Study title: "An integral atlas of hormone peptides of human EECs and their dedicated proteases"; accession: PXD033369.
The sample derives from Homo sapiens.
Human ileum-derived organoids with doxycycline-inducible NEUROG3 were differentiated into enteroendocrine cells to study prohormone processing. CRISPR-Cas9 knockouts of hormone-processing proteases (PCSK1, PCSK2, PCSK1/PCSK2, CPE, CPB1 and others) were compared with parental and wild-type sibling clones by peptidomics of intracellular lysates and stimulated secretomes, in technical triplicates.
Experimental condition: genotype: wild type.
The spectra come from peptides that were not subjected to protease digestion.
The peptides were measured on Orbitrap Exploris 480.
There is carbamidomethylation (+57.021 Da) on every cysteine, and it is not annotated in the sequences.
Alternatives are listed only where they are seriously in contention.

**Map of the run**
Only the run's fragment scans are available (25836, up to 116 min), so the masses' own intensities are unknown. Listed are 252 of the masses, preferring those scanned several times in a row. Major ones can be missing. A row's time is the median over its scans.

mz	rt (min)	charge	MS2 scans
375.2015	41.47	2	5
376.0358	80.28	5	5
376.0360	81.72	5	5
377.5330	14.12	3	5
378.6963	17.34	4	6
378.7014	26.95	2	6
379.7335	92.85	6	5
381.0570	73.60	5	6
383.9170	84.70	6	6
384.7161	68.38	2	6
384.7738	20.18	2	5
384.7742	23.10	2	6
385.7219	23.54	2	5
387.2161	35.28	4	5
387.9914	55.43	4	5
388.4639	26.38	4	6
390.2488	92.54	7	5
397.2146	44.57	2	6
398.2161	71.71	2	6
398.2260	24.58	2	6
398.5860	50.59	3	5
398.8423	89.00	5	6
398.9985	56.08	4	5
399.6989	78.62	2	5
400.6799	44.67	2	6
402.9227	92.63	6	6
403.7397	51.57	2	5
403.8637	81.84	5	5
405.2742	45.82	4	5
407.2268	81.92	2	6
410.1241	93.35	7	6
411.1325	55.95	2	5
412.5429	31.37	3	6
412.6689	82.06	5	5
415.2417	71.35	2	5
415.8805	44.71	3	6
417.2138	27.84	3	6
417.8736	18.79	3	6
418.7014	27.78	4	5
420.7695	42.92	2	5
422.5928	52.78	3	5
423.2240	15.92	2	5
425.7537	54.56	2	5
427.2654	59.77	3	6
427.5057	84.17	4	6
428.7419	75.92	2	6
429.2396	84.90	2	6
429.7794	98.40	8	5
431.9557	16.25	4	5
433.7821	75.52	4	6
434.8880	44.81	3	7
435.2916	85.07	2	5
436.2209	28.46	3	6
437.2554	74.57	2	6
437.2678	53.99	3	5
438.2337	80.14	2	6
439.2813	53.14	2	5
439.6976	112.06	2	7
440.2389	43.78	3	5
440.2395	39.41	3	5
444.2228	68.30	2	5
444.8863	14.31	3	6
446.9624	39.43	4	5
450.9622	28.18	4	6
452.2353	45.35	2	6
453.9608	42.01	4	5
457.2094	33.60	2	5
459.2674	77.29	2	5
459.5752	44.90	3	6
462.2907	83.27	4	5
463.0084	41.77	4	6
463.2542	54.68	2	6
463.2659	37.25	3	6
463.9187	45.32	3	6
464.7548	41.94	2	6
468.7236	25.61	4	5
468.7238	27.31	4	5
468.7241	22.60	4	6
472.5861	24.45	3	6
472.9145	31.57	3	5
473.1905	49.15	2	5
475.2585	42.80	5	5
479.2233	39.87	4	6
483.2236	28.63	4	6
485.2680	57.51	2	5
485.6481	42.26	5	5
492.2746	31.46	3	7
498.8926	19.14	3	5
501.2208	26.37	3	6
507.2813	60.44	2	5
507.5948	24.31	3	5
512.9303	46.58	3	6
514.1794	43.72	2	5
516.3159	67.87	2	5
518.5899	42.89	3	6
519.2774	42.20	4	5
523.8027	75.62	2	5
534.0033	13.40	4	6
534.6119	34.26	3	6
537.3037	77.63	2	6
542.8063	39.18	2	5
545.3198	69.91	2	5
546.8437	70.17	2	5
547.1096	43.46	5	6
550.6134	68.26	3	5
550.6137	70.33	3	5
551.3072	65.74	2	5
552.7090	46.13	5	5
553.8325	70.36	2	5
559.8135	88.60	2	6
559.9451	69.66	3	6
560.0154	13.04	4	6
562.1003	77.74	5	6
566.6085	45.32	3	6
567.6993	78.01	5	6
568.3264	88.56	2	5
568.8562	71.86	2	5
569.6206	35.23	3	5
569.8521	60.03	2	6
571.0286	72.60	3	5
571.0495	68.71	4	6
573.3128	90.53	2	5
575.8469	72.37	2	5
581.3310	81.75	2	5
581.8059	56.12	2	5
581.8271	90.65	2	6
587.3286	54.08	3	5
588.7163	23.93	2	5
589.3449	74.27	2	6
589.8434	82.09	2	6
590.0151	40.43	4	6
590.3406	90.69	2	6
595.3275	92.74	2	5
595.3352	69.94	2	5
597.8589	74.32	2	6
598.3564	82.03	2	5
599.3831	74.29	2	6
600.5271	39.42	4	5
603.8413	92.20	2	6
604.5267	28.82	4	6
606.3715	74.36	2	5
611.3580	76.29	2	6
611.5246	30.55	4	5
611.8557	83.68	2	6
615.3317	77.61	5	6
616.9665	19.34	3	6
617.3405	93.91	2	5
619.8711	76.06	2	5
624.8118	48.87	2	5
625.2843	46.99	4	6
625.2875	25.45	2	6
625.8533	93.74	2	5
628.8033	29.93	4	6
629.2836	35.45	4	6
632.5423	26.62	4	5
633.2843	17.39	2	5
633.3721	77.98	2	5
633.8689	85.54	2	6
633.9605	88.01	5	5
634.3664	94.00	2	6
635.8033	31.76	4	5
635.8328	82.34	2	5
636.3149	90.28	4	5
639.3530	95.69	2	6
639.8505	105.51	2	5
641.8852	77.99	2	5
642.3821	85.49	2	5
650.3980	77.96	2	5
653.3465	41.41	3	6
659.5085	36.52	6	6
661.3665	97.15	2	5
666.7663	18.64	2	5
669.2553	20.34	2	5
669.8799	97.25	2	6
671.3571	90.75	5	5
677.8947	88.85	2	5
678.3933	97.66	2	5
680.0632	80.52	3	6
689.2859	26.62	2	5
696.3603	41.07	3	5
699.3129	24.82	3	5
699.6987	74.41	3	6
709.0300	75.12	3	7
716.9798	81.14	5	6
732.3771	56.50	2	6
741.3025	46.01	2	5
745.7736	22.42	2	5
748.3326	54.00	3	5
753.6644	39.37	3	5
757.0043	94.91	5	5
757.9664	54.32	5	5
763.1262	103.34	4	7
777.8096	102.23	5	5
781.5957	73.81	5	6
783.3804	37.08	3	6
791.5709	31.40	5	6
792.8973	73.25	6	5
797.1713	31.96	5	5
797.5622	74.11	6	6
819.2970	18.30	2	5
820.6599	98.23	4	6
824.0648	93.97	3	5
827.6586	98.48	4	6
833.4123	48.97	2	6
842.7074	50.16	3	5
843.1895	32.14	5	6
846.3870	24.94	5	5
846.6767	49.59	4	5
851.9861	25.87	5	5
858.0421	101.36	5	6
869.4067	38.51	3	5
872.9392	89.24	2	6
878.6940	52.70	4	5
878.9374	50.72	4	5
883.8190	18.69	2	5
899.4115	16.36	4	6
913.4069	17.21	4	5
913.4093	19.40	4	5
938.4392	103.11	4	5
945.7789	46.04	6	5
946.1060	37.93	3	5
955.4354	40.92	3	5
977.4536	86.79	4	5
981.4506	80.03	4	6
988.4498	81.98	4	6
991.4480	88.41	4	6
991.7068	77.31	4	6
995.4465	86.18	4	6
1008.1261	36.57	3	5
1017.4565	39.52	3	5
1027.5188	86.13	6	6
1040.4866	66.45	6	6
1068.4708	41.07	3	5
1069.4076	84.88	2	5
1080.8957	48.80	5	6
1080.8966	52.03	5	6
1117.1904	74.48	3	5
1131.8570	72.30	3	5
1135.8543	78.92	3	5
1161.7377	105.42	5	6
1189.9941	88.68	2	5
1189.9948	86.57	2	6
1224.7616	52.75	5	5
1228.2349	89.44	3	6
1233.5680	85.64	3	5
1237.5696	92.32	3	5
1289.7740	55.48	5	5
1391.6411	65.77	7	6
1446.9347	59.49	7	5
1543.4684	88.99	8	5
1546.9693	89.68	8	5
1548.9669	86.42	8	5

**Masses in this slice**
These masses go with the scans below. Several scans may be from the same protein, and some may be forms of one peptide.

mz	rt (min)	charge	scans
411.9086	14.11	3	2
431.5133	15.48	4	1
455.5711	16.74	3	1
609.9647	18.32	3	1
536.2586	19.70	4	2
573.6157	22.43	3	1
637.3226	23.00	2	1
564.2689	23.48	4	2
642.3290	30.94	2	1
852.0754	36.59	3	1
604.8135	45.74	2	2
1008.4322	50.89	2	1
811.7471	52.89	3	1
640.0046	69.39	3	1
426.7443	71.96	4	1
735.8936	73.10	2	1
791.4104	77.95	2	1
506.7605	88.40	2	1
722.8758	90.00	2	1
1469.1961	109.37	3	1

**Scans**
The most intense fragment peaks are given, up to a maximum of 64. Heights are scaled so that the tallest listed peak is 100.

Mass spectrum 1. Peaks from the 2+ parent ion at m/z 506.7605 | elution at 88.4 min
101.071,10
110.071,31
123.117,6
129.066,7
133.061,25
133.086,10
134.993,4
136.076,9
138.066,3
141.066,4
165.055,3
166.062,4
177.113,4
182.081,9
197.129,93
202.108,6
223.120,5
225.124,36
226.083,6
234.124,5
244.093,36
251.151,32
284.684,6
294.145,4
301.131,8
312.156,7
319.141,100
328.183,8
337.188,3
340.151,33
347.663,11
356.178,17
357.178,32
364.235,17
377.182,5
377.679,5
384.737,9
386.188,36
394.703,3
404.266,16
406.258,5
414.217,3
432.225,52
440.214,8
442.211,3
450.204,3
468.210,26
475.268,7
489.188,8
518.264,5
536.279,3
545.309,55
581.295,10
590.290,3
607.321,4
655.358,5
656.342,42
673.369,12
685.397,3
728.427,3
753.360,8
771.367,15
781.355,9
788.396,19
Peak assignments: y(1) +Y 182.081, y(2) +H 319.141, y(3) +L 432.225, y(4) +L 545.309, y(5) +Q 673.369, y(5)²⁺ 337.188, y(6) +D 788.396, y(6)²⁺ 394.703, b(2) +[Gln->pyro-Glu]-QL 225.124, b(3) +D 340.151, b(4) +Q 468.210, b(5) +L 581.295, y(2)-H2O 301.131, y(3)-H2O 414.217, y(5)-NH3 656.342, y(6)-NH3 771.367, y(6)-NH3²⁺ 386.188, b(4)-H2O 450.204, a(2) 197.129, a(3) 312.156, a(4) 440.214, int. DQ 244.093, int. LH 251.151, int. LDQ 357.178, int. LLH 364.235, imm Q 101.071, imm H 110.071, imm Y 136.076
Call: [Gln->pyro-Glu]-QLDQLLHY
Confidence: probable
Source protein: Secretogranin-1 (CHGB, P05060)

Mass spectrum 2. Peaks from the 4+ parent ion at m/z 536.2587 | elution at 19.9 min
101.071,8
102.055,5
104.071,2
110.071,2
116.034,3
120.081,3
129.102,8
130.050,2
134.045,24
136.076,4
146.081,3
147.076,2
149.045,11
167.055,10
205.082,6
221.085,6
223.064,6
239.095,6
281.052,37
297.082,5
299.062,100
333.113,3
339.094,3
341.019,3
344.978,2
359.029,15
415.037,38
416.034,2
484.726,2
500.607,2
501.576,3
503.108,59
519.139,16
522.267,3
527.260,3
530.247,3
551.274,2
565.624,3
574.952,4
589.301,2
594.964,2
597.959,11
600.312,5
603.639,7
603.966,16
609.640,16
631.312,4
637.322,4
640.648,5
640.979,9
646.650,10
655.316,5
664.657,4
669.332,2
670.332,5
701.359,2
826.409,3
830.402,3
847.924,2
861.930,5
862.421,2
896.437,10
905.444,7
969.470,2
Peak assignments: y(1) +D 134.045, y(2) +A 205.082, y(9)²⁺ 484.726, b(5) 600.312, b(6) +T 701.359, b(7) +E 830.402, b(13)³⁺ 522.267, b(14)²⁺ +S 826.409, b(14)³⁺ 551.274, b(15)²⁺ +A 861.930, b(15)³⁺ 574.952, b(16)²⁺ +S 905.444, b(16)³⁺ 603.966, b(17)²⁺ +Q 969.470, b(17)³⁺ 646.650, b(18)³⁺ +A 670.332, y(1)-H2O 116.034, b(16)-H2O²⁺ 896.437, imm Q 101.071, imm E 102.055, imm F 120.081
Call: RSLQDTEEKSRSFSASQAD
Confidence: secure
Source protein: Pro-glucagon (GCG, P01275)

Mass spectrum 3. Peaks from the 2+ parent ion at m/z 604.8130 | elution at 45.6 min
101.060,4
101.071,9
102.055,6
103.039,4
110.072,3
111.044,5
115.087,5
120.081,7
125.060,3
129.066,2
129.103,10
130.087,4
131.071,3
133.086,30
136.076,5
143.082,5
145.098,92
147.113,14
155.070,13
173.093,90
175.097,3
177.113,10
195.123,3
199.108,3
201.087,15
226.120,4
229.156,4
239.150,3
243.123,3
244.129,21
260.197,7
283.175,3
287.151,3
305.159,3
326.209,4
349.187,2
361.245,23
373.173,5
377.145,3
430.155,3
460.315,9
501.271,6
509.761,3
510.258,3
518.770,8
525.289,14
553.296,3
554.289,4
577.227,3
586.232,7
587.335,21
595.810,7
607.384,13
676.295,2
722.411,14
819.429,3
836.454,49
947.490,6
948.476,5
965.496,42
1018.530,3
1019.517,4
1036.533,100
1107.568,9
Peak assignments: y(1) +K 147.113, y(2) +L 260.197, y(3) +T 361.245, y(4) +V 460.315, y(5) +F 607.384, y(6) +D 722.411, y(7) +N 836.454, y(8) +E 965.496, y(9) +A 1036.533, y(9)²⁺ 518.770, y(10) +A 1107.568, y(10)²⁺ 554.289, b(2) +TA 173.093, b(3) +A 244.129, b(4) +E 373.173, y(1)-H2O 129.103, y(1)-NH3 130.087, y(7)-NH3 819.429, y(8)-H2O 947.490, y(8)-NH3 948.476, y(9)-H2O 1018.530, y(9)-NH3 1019.517, y(9)-H2O²⁺ 509.761, y(9)-NH3²⁺ 510.258, b(3)-H2O 226.120, a(2) 145.098, precursor-H2O²⁺ 595.810, int. AA-CO 115.087, int. AA 143.082, int. AE 201.087, int. NDF 377.145, int. AEND 430.155, imm E 102.055, imm F 120.081
Call: TAAENDFVTLK
Confidence: secure
Source protein: Keratin, type II cytoskeletal 2 epidermal (KRT2, P35908) (or a close relative), a common contaminant

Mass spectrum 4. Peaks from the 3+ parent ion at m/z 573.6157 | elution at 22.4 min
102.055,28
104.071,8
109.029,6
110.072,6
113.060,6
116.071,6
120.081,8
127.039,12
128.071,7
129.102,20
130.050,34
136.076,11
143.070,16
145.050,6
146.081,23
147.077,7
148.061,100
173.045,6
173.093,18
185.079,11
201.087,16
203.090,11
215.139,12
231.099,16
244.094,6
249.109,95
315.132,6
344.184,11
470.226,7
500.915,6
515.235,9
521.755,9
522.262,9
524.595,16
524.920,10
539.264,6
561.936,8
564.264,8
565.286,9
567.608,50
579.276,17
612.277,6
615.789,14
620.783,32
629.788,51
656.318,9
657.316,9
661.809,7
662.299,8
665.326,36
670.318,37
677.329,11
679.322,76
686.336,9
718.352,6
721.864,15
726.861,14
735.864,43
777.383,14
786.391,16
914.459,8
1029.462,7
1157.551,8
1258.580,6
Peak assignments: y(1) +E 148.061, y(2) +T 249.109, b(2) +AE 201.087, b(3) +N 315.132, b(9) 1029.462, b(9)²⁺ 515.235, b(11) +QT 1258.580, b(11)²⁺ 629.788, b(12)²⁺ +V 679.322, b(13)²⁺ +L 735.864, b(14)²⁺ +T 786.391, y(1)-H2O 130.050, y(2)-H2O 231.099, y(3)-H2O 344.184, b(11)-H2O²⁺ 620.783, b(12)-H2O²⁺ 670.318, b(13)-H2O²⁺ 726.861, b(14)-H2O²⁺ 777.383, a(2) 173.093, precursor-H2O³⁺ 567.608, int. LT 215.139, int. EN 244.094, imm E 102.055
Call: AENEKDRADQTVLTE
Confidence: secure
Source protein: Secretogranin-1 (CHGB, P05060)

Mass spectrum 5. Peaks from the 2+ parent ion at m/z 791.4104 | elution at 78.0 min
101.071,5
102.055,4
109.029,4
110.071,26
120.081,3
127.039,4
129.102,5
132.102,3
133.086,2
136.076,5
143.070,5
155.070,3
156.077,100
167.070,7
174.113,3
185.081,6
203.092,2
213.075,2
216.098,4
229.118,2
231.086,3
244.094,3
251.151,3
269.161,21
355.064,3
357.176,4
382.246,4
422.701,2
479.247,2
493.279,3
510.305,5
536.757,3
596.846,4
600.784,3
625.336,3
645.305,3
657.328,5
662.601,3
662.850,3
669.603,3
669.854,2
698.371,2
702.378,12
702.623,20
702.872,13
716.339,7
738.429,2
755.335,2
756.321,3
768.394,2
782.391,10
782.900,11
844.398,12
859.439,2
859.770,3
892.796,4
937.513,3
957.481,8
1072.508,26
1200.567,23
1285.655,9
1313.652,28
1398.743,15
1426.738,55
Peak assignments: y(1) +H 156.077, y(2) +L 269.161, y(3) +L 382.246, y(4) +Q 510.305, y(5) +D 625.336, y(8) +AQL 937.513, y(10)²⁺ +RV 596.846, b(5) 645.305, b(6) +A 716.339, b(7) +Q 844.398, b(7)²⁺ 422.701, b(8) +L 957.481, b(8)²⁺ 479.247, b(9) +D 1072.508, b(9)²⁺ 536.757, b(10) +Q 1200.567, b(10)²⁺ 600.784, b(11) +L 1313.652, b(11)²⁺ 657.328, b(12) +L 1426.738, y(2)-H2O 251.151, y(4)-NH3 493.279, a(11) 1285.655, a(12) 1398.743, precursor-NH3²⁺ 782.900, int. DQ-CO 216.098, int. LD 229.118, int. DQ 244.094, int. QLD 357.176, imm Q 101.071, imm H 110.071, imm Y 136.076
Call: [Gln->pyro-Glu]-QYDRVAQLDQLLH
Confidence: secure
Source protein: Secretogranin-1 (CHGB, P05060)

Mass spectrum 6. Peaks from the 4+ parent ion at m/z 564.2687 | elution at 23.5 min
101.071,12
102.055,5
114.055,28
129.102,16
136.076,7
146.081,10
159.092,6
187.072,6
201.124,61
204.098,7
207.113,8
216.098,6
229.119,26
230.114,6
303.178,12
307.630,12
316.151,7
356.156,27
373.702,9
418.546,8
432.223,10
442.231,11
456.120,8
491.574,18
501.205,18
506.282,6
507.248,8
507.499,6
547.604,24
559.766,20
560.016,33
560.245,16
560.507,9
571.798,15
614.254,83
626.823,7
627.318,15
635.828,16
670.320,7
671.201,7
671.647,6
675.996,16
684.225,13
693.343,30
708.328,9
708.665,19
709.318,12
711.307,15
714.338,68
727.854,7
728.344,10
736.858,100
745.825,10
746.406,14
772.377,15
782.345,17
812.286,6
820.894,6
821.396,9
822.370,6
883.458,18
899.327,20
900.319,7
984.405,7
Peak assignments: y(2) +QR 303.178, y(3) +E 432.223, y(5)²⁺ +WK 373.702, y(6) +H 883.458, y(6)²⁺ 442.231, y(7)²⁺ +K 506.282, y(8)²⁺ +M 571.798, y(9)²⁺ +Q 635.828, y(10)²⁺ +D 693.343, y(11)²⁺ +S 736.858, y(11)³⁺ 491.574, y(12)²⁺ +A 772.377, y(13)³⁺ +P 547.604, y(16)³⁺ +NRD 675.996, y(16)⁴⁺ 507.248, y(17)³⁺ +D 714.338, b(1) +[Acetyl]-A 114.055, b(5) 614.254, b(5)²⁺ 307.630, b(6) +P 711.307, b(6)²⁺ 356.156, b(7) +A 782.345, b(9) +SD 984.405, y(9)-H2O²⁺ 626.823, y(9)-NH3²⁺ 627.318, y(11)-H2O²⁺ 727.854, y(11)-NH3²⁺ 728.344, b(13)-H2O²⁺ 745.825, precursor-H2O⁴⁺ 559.766, precursor-NH3⁴⁺ 560.016, int. DNRD 501.205, imm Q 101.071, imm E 102.055, imm W 159.092, y(16)⁴⁺ 13C 507.499
Call: [Acetyl]-ADNRDPASDQMKHWKEQR
Confidence: secure
Source protein: Catalase (CAT, P00432, Bos taurus), a common contaminant

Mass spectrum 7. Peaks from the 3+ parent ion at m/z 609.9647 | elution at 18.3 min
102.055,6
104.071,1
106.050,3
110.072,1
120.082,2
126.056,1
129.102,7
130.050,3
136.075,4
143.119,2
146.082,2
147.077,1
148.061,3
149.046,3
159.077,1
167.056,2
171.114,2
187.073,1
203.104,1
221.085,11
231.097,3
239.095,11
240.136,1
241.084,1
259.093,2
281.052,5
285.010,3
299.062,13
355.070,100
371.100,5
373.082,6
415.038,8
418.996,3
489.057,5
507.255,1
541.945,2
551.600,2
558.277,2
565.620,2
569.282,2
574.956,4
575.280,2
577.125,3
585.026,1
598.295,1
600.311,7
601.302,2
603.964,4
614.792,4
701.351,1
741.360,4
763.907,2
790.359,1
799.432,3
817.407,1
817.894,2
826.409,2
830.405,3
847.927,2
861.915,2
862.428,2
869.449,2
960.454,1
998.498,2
Against scan 2, this peptide measures about 314.13 Da lighter. Recurring here: scan 2's b(5), b(6), b(7), b(14)²⁺ and b(15)²⁺.
Peak assignments: y(1) +S 106.050, y(7) 741.360, y(8) +K 869.449, y(9) +E 998.498, y(11)²⁺ +TE 614.792, b(5) 600.311, b(6) +T 701.351, b(7) +E 830.405, b(14)²⁺ 826.409, b(15)²⁺ +A 861.915, y(2)-H2O 159.077, b(14)-H2O²⁺ 817.407, b(14)-NH3²⁺ 817.894, precursor-H2O³⁺ 603.964, imm E 102.055, imm F 120.082
Call: RSLQDTEEKSRSFSAS
Confidence: probable
Source protein: Pro-glucagon (GCG, P01275)

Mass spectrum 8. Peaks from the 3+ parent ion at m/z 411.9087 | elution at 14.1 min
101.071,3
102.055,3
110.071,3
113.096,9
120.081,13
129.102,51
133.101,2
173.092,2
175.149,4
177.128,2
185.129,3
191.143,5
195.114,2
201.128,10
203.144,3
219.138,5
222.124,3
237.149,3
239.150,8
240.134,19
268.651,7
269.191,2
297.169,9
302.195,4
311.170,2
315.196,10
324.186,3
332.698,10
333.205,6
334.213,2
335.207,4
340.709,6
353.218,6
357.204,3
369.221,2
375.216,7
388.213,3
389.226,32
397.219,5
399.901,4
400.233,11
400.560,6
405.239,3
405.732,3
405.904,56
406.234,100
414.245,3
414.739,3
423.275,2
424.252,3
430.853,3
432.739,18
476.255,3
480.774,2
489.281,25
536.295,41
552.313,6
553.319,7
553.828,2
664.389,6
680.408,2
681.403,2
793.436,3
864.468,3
Peak assignments: y(2) +QR-[Amidated] 302.195, y(3) +S 389.226, y(3)²⁺ 195.114, y(4) +F 536.295, y(4)²⁺ 268.651, y(5) +K 664.389, y(5)²⁺ 332.698, y(6) +E 793.436, y(6)²⁺ 397.219, y(7) +A 864.468, y(7)²⁺ 432.739, y(8)²⁺ +I 489.281, y(9)³⁺ +K 369.221, y(5)-NH3²⁺ 324.186, y(6)-H2O²⁺ 388.213, y(8)-NH3²⁺ 480.774, b(2)-H2O 239.150, b(2)-NH3 240.134, b(2)-H2O²⁺ 120.081, b(3)-NH3 353.218, b(4)-H2O 423.275, b(4)-NH3 424.252, b(5)-H2O 552.313, b(6)-H2O 680.408, b(6)-H2O²⁺ 340.709, b(7)-H2O²⁺ 414.245, b(7)-NH3²⁺ 414.739, a(1) 101.071, precursor-H2O³⁺ 405.904, precursor-NH3³⁺ 406.234, int. IA 185.129, int. AEKF 476.255, imm E 102.055
Call: QKIAEKFSQR-[Amidated]
Confidence: secure
Source protein: Secretogranin-1 (CHGB, P05060)

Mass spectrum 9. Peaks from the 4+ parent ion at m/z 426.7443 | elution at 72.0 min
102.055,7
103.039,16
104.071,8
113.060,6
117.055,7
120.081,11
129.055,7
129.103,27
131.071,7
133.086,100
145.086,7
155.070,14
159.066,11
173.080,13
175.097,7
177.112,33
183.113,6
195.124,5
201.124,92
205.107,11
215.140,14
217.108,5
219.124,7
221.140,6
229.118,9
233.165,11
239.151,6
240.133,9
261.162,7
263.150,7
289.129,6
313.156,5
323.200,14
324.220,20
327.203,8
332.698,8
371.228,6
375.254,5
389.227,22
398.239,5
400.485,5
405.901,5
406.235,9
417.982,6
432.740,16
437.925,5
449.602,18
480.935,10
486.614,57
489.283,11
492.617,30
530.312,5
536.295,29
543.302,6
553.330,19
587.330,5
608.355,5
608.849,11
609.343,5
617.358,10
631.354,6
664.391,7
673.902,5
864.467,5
Compared with scan 8, the neutral mass is about 470.24 Da heavier. Recurring here: scan 8's y(3), y(4), y(5), y(5)²⁺, y(7), y(7)²⁺ and y(8)²⁺.
Peak assignments: y(3) +SQR-[Amidated] 389.227, y(4) +F 536.295, y(5) +K 664.391, y(5)²⁺ 332.698, y(7) +AE 864.467, y(7)²⁺ 432.740, y(8)²⁺ +I 489.283, y(9)²⁺ +K 553.330, y(10)²⁺ +Q 617.358, y(11)²⁺ +L 673.902, y(11)³⁺ 449.602, y(12)³⁺ +E 492.617, y(13)³⁺ +L 530.312, b(2) +DL 229.118, y(10)-H2O²⁺ 608.355, y(10)-NH3²⁺ 608.849, a(2) 201.124, imm E 102.055, imm F 120.081
Call: DLELQKIAEKFSQR-[Amidated]
Confidence: secure
Source protein: Secretogranin-1 (CHGB, P05060)

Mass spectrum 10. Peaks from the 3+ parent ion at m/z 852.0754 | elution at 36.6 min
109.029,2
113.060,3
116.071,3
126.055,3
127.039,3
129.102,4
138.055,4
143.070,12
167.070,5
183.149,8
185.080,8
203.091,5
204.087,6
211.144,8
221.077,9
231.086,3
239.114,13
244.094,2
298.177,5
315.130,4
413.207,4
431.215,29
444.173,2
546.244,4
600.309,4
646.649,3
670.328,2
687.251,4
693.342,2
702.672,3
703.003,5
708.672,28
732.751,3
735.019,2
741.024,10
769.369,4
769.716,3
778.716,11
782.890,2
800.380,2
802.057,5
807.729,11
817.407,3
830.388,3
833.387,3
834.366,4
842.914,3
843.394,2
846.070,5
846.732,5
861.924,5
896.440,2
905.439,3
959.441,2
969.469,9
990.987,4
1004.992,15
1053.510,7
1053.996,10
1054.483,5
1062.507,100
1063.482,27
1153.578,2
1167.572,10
Relative to scan 2, this peptide measures about 412.20 Da heavier. The peaks in common include that scan's b(5), b(15)²⁺, b(16)²⁺ and b(17)²⁺. Shifted by that mass: that scan's y(1) to 546.244 (y(5) here).
Peak assignments: y(2) +SD 221.077, y(4) +PL 431.215, y(5) +D 546.244, b(5) 600.309, b(8) +TEE 959.441, b(13)²⁺ 782.890, b(15)²⁺ +SA 861.924, b(16)²⁺ +S 905.439, b(17)²⁺ +Q 969.469, b(18)²⁺ +A 1004.992, b(19)²⁺ +D 1062.507, b(21)²⁺ +PL 1167.572, y(4)-H2O 413.207, b(14)-H2O²⁺ 817.407, b(16)-H2O²⁺ 896.440, b(19)-H2O²⁺ 1053.510, b(19)-NH3²⁺ 1053.996, precursor-H2O³⁺ 846.070, int. PL-CO 183.149, int. PL 211.144, int. QD 244.094, int. PLS 298.177, int. QAD 315.130
Call: RSLQDTEEKSRSFSASQADPLSD
Confidence: probable
Source protein: Pro-glucagon (GCG, P01275)

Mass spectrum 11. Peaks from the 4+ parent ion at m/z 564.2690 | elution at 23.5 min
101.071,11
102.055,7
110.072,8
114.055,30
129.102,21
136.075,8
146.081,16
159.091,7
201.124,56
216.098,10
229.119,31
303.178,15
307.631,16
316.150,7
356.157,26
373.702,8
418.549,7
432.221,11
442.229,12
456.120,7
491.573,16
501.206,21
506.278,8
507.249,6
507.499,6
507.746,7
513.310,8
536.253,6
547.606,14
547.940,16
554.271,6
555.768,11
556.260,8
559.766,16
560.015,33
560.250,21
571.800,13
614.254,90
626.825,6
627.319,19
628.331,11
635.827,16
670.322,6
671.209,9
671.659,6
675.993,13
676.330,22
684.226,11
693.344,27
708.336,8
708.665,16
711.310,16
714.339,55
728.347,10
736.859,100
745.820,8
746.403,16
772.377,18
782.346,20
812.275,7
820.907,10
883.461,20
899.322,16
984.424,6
The same precursor as scan 6 and at about the same time. The peaks in common include scan 6's y(10)²⁺, y(11)²⁺, y(11)³⁺, y(12)²⁺, y(13)³⁺, y(16)³⁺, y(16)⁴⁺ and y(17)³⁺.
Peak assignments: y(2) +QR 303.178, y(3) +E 432.221, y(5) +WK 746.403, y(5)²⁺ 373.702, y(6) +H 883.461, y(6)²⁺ 442.229, y(7)²⁺ +K 506.278, y(8)²⁺ +M 571.800, y(9)²⁺ +Q 635.827, y(10)²⁺ +D 693.344, y(11)²⁺ +S 736.859, y(11)³⁺ 491.573, y(12)²⁺ +A 772.377, y(13)²⁺ +P 820.907, y(13)³⁺ 547.606, y(16)³⁺ +NRD 675.993, y(16)⁴⁺ 507.249, y(17)³⁺ +D 714.339, b(1) +[Acetyl]-A 114.055, b(5) 614.254, b(5)²⁺ 307.631, b(6) +P 711.310, b(6)²⁺ 356.157, b(7) +A 782.346, y(9)-H2O²⁺ 626.825, y(9)-NH3²⁺ 627.319, y(11)-NH3²⁺ 728.347, precursor-H2O⁴⁺ 559.766, precursor-NH3⁴⁺ 560.015, int. DNRD 501.206, imm Q 101.071, imm E 102.055, imm H 110.072, imm W 159.091, y(16)⁴⁺ 13C 507.499, y(16)⁴⁺ 13C2 507.746, y(13)³⁺ 13C 547.940, y(16)³⁺ 13C 676.330
Call: [Acetyl]-ADNRDPASDQMKHWKEQR
Confidence: secure
Source protein: Catalase (CAT, P00432, Bos taurus), a common contaminant

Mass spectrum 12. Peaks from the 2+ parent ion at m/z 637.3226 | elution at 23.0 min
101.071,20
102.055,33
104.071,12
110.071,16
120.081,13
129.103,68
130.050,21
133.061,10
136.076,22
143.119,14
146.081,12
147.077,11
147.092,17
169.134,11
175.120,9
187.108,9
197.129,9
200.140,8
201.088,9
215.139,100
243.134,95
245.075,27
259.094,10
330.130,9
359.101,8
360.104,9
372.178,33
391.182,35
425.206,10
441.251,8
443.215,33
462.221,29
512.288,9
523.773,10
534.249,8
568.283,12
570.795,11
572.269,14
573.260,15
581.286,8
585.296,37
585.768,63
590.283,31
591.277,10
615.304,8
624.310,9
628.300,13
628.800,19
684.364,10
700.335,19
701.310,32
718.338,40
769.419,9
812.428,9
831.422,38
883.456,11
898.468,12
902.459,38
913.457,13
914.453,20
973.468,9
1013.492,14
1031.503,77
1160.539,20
Peak assignments: y(3) +KED 391.182, y(4) +A 462.221, y(5) +Q 590.283, y(6) +Q 718.338, y(7) +L 831.422, y(8) +A 902.459, y(9) +E 1031.503, y(10) +E 1160.539, b(2) +LE 243.134, b(3) +E 372.178, b(4) +A 443.215, b(6) +LQ 684.364, b(8) +QA 883.456, b(10)²⁺ +KE 570.795, y(2)-H2O 245.075, y(5)-H2O 572.269, y(6)-NH3 701.310, y(9)-H2O 1013.492, b(4)-H2O 425.206, a(2) 215.139, precursor-NH3²⁺ 628.800, int. AK 200.140, int. EA 201.088, int. EE 259.094, int. EEA 330.130, imm Q 101.071, imm E 102.055
Call: LEEALQQAKED
Confidence: secure
Source protein: Keratin, type II cytoskeletal 2 epidermal (KRT2, P35908) (or a close relative), a common contaminant

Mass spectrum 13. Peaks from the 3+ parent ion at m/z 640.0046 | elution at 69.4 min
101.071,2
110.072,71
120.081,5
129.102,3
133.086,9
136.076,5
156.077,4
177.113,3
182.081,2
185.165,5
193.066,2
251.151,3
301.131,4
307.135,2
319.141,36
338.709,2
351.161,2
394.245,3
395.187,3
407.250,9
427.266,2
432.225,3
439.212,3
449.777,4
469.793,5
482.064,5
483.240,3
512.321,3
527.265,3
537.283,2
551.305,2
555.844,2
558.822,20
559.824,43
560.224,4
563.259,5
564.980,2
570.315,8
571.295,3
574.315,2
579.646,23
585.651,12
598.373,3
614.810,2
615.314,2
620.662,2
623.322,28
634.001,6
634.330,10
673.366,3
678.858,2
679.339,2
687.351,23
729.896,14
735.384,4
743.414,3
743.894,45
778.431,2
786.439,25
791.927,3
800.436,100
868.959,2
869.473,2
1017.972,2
Against scan 1, the neutral mass is about 905.49 Da heavier. The peaks in common include that scan's y(1), y(2), y(3) and y(5).
Peak assignments: y(1) +Y 182.081, y(2) +H 319.141, y(3) +L 432.225, y(5) +QL 673.366, b(4) 563.259, b(10)²⁺ 623.322, b(11)²⁺ +Q 687.351, b(12)²⁺ +L 743.894, b(13)²⁺ +L 800.436, b(14)²⁺ +H 868.959, y(2)-H2O 301.131, b(10)-NH3²⁺ 614.810, b(12)-NH3²⁺ 735.384, b(13)-NH3²⁺ 791.927, precursor-H2O³⁺ 634.001, precursor-NH3³⁺ 634.330, int. LH 251.151, imm Q 101.071, imm H 110.072, imm Y 136.076, b(10)-NH3²⁺ 13C 615.314
Call: RQYDRVAQLDQLLHY
Confidence: probable
Source protein: Secretogranin-1 (CHGB, P05060)

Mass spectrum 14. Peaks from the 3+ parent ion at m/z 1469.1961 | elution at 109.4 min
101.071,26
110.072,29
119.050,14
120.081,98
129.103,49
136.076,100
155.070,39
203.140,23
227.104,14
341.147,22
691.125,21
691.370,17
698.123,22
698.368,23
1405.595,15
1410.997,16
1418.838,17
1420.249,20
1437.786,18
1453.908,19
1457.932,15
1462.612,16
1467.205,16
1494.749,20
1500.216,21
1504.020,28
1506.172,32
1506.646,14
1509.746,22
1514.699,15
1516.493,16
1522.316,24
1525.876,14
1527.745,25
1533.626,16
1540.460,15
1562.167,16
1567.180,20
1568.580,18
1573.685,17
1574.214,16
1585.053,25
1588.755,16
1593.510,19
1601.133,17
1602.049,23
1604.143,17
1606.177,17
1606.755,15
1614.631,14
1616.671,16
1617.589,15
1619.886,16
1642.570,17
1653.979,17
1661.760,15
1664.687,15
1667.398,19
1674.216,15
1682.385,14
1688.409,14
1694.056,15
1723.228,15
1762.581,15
Peak assignments: -
Call: no confident match

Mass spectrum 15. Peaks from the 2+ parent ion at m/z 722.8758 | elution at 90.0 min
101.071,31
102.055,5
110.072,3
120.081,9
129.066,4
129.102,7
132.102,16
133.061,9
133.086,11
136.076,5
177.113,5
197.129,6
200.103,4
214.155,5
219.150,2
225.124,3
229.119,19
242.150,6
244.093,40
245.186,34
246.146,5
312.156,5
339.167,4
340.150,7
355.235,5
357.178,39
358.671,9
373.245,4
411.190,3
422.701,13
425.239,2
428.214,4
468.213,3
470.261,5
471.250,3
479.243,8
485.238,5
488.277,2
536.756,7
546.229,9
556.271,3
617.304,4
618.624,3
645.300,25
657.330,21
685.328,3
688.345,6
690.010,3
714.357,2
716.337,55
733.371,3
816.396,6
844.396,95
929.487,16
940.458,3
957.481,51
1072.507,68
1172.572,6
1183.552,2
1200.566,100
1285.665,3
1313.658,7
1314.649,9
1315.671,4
Against scan 5, the neutral mass is about 137.07 Da lighter. Shared peaks include scan 5's b(7)²⁺, b(8), b(8)²⁺, b(9), b(9)²⁺, b(10), b(11) and b(11)²⁺. Shifted by that mass: scan 5's y(4) to 373.245 (y(3) here), y(5) to 488.277 (y(4) here).
Peak assignments: y(1) +L 132.102, y(2) +L 245.186, y(3) +Q 373.245, y(4) +D 488.277, b(4) 546.229, b(5) +V 645.300, b(6) +A 716.337, b(6)²⁺ 358.671, b(7) +Q 844.396, b(7)²⁺ 422.701, b(8) +L 957.481, b(8)²⁺ 479.243, b(9) +D 1072.507, b(9)²⁺ 536.756, b(10) +Q 1200.566, b(11) +L 1313.658, b(11)²⁺ 657.330, y(3)-H2O 355.235, y(4)-H2O 470.261, y(4)-NH3 471.250, b(8)-NH3 940.458, a(5) 617.304, a(6) 688.345, a(7) 816.396, a(8) 929.487, a(10) 1172.572, precursor-NH3²⁺ 714.357, int. AQ 200.103, int. QL-CO 214.155, int. LD 229.119, int. QL 242.150, int. DQ 244.093, int. QLD 357.178, int. AQLD 428.214, int. QLDQ 485.238, imm Q 101.071, imm Y 136.076
Call: [Gln->pyro-Glu]-QYDRVAQLDQLL
Confidence: secure
Source protein: Secretogranin-1 (CHGB, P05060)

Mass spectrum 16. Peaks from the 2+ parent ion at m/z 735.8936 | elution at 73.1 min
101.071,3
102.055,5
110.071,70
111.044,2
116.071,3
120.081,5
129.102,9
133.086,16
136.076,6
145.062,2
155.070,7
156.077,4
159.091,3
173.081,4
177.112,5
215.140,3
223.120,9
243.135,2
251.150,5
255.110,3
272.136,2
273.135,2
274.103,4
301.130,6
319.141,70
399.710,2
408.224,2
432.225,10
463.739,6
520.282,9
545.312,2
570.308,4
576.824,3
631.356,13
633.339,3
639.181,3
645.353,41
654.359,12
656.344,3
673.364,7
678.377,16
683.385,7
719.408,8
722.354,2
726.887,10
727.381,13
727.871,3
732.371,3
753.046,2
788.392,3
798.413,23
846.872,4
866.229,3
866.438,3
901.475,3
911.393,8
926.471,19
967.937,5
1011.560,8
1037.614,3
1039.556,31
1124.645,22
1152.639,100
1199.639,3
Against scan 13, the neutral mass is about 447.22 Da lighter. Recurring here: that scan's y(2), y(3) and y(5). Shifted by that mass, divided by the ion's charge: that scan's b(10)²⁺ to 399.710 (b(7)²⁺ here), b(11)²⁺ to 463.739 (b(8)²⁺ here), b(12)²⁺ to 520.282 (b(9)²⁺ here), b(13)²⁺ to 576.824 (b(10)²⁺ here), b(14)²⁺ to 645.353 (b(11)²⁺ here).
Peak assignments: y(2) +HY 319.141, y(3) +L 432.225, y(4) +L 545.312, y(5) +Q 673.364, y(6) +D 788.392, y(7) +L 901.475, y(10) +VAQ 1199.639, y(11)²⁺ +R 678.377, b(2) +DR 272.136, b(6) 683.385, b(7) +D 798.413, b(7)²⁺ 399.710, b(8) +Q 926.471, b(8)²⁺ 463.739, b(9) +L 1039.556, b(9)²⁺ 520.282, b(10) +L 1152.639, b(10)²⁺ 576.824, b(11)²⁺ +H 645.353, y(2)-H2O 301.130, y(5)-NH3 656.344, b(2)-NH3 255.110, a(9) 1011.560, a(10) 1124.645, precursor-H2O²⁺ 726.887, precursor-NH3²⁺ 727.381, int. LH 251.150, imm Q 101.071, imm H 110.071, imm Y 136.076
Call: DRVAQLDQLLHY
Confidence: secure
Source protein: Secretogranin-1 (CHGB, P05060)

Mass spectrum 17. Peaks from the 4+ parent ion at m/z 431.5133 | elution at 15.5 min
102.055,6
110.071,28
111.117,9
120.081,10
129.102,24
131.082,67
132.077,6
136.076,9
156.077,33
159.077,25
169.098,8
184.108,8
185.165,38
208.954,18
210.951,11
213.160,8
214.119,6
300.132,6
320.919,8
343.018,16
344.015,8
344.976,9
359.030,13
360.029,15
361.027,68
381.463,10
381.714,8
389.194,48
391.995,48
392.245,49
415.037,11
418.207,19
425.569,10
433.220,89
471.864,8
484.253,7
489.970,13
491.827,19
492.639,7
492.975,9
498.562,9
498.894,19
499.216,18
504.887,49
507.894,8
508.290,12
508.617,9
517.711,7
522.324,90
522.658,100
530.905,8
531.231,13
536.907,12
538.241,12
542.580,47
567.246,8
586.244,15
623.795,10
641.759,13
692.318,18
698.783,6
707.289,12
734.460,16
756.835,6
Peak assignments: y(9)²⁺ 491.827, y(15)²⁺ 734.460, y(15)³⁺ 489.970, y(16)³⁺ +P 522.324, y(16)⁴⁺ 391.995, b(2) +SA 159.077, a(2) 131.082, y(16)⁴⁺ 13C 392.245, y(16)³⁺ 13C 522.658
Call: SAPGGGSKVPQKKVKLAA
Confidence: uncertain
Source protein: Nucleophosmin (NPM1, P06748), if the peptide is right

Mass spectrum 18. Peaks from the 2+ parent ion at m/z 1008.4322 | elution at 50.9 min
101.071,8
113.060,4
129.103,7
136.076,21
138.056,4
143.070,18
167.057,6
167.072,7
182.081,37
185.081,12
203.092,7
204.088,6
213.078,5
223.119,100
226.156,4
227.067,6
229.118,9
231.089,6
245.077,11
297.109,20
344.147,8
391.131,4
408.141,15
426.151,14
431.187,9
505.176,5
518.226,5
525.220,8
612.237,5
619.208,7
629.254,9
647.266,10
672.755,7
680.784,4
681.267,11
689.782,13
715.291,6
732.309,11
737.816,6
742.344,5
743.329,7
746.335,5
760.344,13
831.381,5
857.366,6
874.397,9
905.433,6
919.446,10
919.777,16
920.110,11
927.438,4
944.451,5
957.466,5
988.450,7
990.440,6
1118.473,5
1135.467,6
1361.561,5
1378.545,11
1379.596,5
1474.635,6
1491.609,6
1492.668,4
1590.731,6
Peak assignments: y(1) +Y 182.081, y(2) +D 297.109, y(3) +E 426.151, y(4) +V 525.220, b(4) 431.187, b(5) +S 518.226, b(6) +E 647.266, b(7) +L 760.344, b(8) +N 874.397, b(9) +N 988.450, b(10) +M[Oxidation] 1135.467, b(12) +QD 1378.545, b(13) +L 1491.609, b(14) +V 1590.731, y(3)-H2O 408.141, b(6)-H2O 629.254, b(7)-H2O 742.344, b(7)-NH3 743.329, b(8)-NH3 857.366, b(13)-NH3 1474.635, int. VED 344.147, int. M[Oxidation]QD 391.131, int. NM[Oxidation]QD 505.176, imm Q 101.071, imm Y 136.076
Call: TSQNSELNNM[Oxidation]QDLVEDY
Confidence: secure
Source protein: Keratin, type II cytoskeletal 2 epidermal (KRT2, P35908) (or a close relative), a common contaminant

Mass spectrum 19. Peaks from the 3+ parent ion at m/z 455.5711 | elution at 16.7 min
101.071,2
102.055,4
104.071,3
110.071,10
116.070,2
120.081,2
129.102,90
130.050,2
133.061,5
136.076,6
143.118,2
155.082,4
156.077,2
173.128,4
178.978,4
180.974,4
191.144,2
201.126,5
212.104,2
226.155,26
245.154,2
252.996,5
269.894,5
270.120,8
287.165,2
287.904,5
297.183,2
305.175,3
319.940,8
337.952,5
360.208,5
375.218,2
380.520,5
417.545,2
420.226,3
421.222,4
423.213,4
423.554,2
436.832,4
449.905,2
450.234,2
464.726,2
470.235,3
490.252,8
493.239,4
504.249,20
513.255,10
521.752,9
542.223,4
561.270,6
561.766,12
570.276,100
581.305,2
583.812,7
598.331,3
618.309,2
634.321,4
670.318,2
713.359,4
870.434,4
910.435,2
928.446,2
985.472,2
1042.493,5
Peak assignments: y(1) +N 133.061, y(2) +H 270.120, y(4) +SL 470.235, y(5) +K 598.331, y(6) +D 713.359, y(8) +SQ 928.446, y(8)²⁺ 464.726, y(9) +G 985.472, y(9)²⁺ 493.239, y(10) +G 1042.493, y(10)²⁺ 521.752, y(11)²⁺ +P 570.276, y(11)³⁺ 380.520, y(12)²⁺ +K 634.321, b(2) +PK 226.155, y(5)-NH3 581.305, y(8)-H2O 910.435, y(11)-H2O²⁺ 561.270, y(11)-NH3²⁺ 561.766, b(5)-NH3 420.226, int. PG 155.082, int. PGG 212.104, int. PGGSQD 542.223, imm Q 101.071, imm H 110.071
Call: PKPGGSQDKSLHN
Confidence: secure
Source protein: Secretogranin-3 (SCG3, Q8WXD2)

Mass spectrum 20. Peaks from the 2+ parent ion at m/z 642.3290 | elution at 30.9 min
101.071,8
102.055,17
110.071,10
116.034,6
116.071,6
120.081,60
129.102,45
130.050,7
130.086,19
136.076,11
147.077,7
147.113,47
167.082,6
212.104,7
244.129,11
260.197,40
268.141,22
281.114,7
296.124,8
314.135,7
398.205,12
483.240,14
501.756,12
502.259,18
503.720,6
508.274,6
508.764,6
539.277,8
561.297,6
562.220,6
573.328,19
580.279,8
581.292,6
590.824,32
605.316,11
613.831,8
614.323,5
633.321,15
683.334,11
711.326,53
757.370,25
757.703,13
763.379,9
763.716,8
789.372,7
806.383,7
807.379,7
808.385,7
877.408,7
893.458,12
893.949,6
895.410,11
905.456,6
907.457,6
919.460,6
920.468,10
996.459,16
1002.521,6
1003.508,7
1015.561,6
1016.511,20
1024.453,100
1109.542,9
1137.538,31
Peak assignments: y(1) +K 147.113, y(2) +I 260.197, y(5) +PSE 573.328, y(9) 919.460, y(10) +P 1016.511, y(10)²⁺ 508.764, b(2) +[Gln->pyro-Glu]-QR 268.141, b(7) 711.326, b(8) +P 808.385, b(9) +S 895.410, b(10) +E 1024.453, b(11) +I 1137.538, y(1)-H2O 129.102, y(1)-NH3 130.086, b(9)-H2O 877.408, a(7) 683.334, a(10) 996.459, a(11) 1109.542, precursor-H2O²⁺ 633.321, int. PSE-H2O 296.124, int. PSE 314.135, imm Q 101.071, imm E 102.055
Call: [Gln->pyro-Glu]-QRPSGAMPSEIK
Confidence: secure
Source protein: Noggin (NOG, Q13253)

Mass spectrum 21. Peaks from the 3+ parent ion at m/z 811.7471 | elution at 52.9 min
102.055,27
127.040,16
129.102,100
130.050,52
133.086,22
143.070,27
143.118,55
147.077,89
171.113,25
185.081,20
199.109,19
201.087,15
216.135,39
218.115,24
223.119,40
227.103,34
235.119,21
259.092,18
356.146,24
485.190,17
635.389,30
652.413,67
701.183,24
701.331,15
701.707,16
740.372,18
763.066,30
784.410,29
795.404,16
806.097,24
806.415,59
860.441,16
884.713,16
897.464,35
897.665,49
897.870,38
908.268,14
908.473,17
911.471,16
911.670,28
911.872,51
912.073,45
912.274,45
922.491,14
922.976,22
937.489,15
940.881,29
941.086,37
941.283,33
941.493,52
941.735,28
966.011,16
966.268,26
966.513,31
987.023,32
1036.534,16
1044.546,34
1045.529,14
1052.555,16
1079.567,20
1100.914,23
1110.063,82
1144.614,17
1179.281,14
Peak assignments: -
Call: no reliable match

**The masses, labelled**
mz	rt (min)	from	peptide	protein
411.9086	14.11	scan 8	QKIAEKFSQR-[Amidated]	CHGB
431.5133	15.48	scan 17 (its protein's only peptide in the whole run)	SAPGGGSKVPQKKVKLAA (uncertain)	NPM1, if the peptide is right (rests on one peptide)
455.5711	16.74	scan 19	PKPGGSQDKSLHN	SCG3
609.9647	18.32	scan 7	RSLQDTEEKSRSFSAS	GCG
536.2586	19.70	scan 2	RSLQDTEEKSRSFSASQAD	GCG
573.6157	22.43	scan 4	AENEKDRADQTVLTE	CHGB
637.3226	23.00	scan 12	LEEALQQAKED	KRT2 (or a close relative), a contaminant
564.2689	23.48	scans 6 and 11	[Acetyl]-ADNRDPASDQMKHWKEQR	CAT of Bos taurus, a contaminant
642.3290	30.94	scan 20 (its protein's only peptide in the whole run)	[Gln->pyro-Glu]-QRPSGAMPSEIK	NOG (rests on one peptide)
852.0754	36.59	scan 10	RSLQDTEEKSRSFSASQADPLSD	GCG
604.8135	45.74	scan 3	TAAENDFVTLK	KRT2 (or a close relative), a contaminant
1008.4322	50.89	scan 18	TSQNSELNNM[Oxidation]QDLVEDY	KRT2 (or a close relative), a contaminant
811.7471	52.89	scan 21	unknown	-
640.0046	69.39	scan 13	RQYDRVAQLDQLLHY	CHGB
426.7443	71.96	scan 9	DLELQKIAEKFSQR-[Amidated]	CHGB
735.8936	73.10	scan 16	DRVAQLDQLLHY	CHGB
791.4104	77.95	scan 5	[Gln->pyro-Glu]-QYDRVAQLDQLLH	CHGB
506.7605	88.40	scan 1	[Gln->pyro-Glu]-QLDQLLHY	CHGB
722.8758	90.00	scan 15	[Gln->pyro-Glu]-QYDRVAQLDQLL	CHGB
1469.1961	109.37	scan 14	unknown	-

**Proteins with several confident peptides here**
- Scans 1, 4, 5, 8, 9, 13, 15 and 16: 8 peptides of Secretogranin-1 (CHGB, P05060). These scans cover residues 599-613, 636-650 and 663-676 of its 677 residues.
- Scans 2, 7 and 10: 3 peptides of Pro-glucagon (GCG, P01275). These scans cover residues 21-43 of its 180 residues.
- Scans 3, 12 and 18: 3 peptides of Keratin, type II cytoskeletal 2 epidermal (KRT2, P35908), a common contaminant. These scans cover residues 248-264, 276-286 and 445-455 of its 639 residues.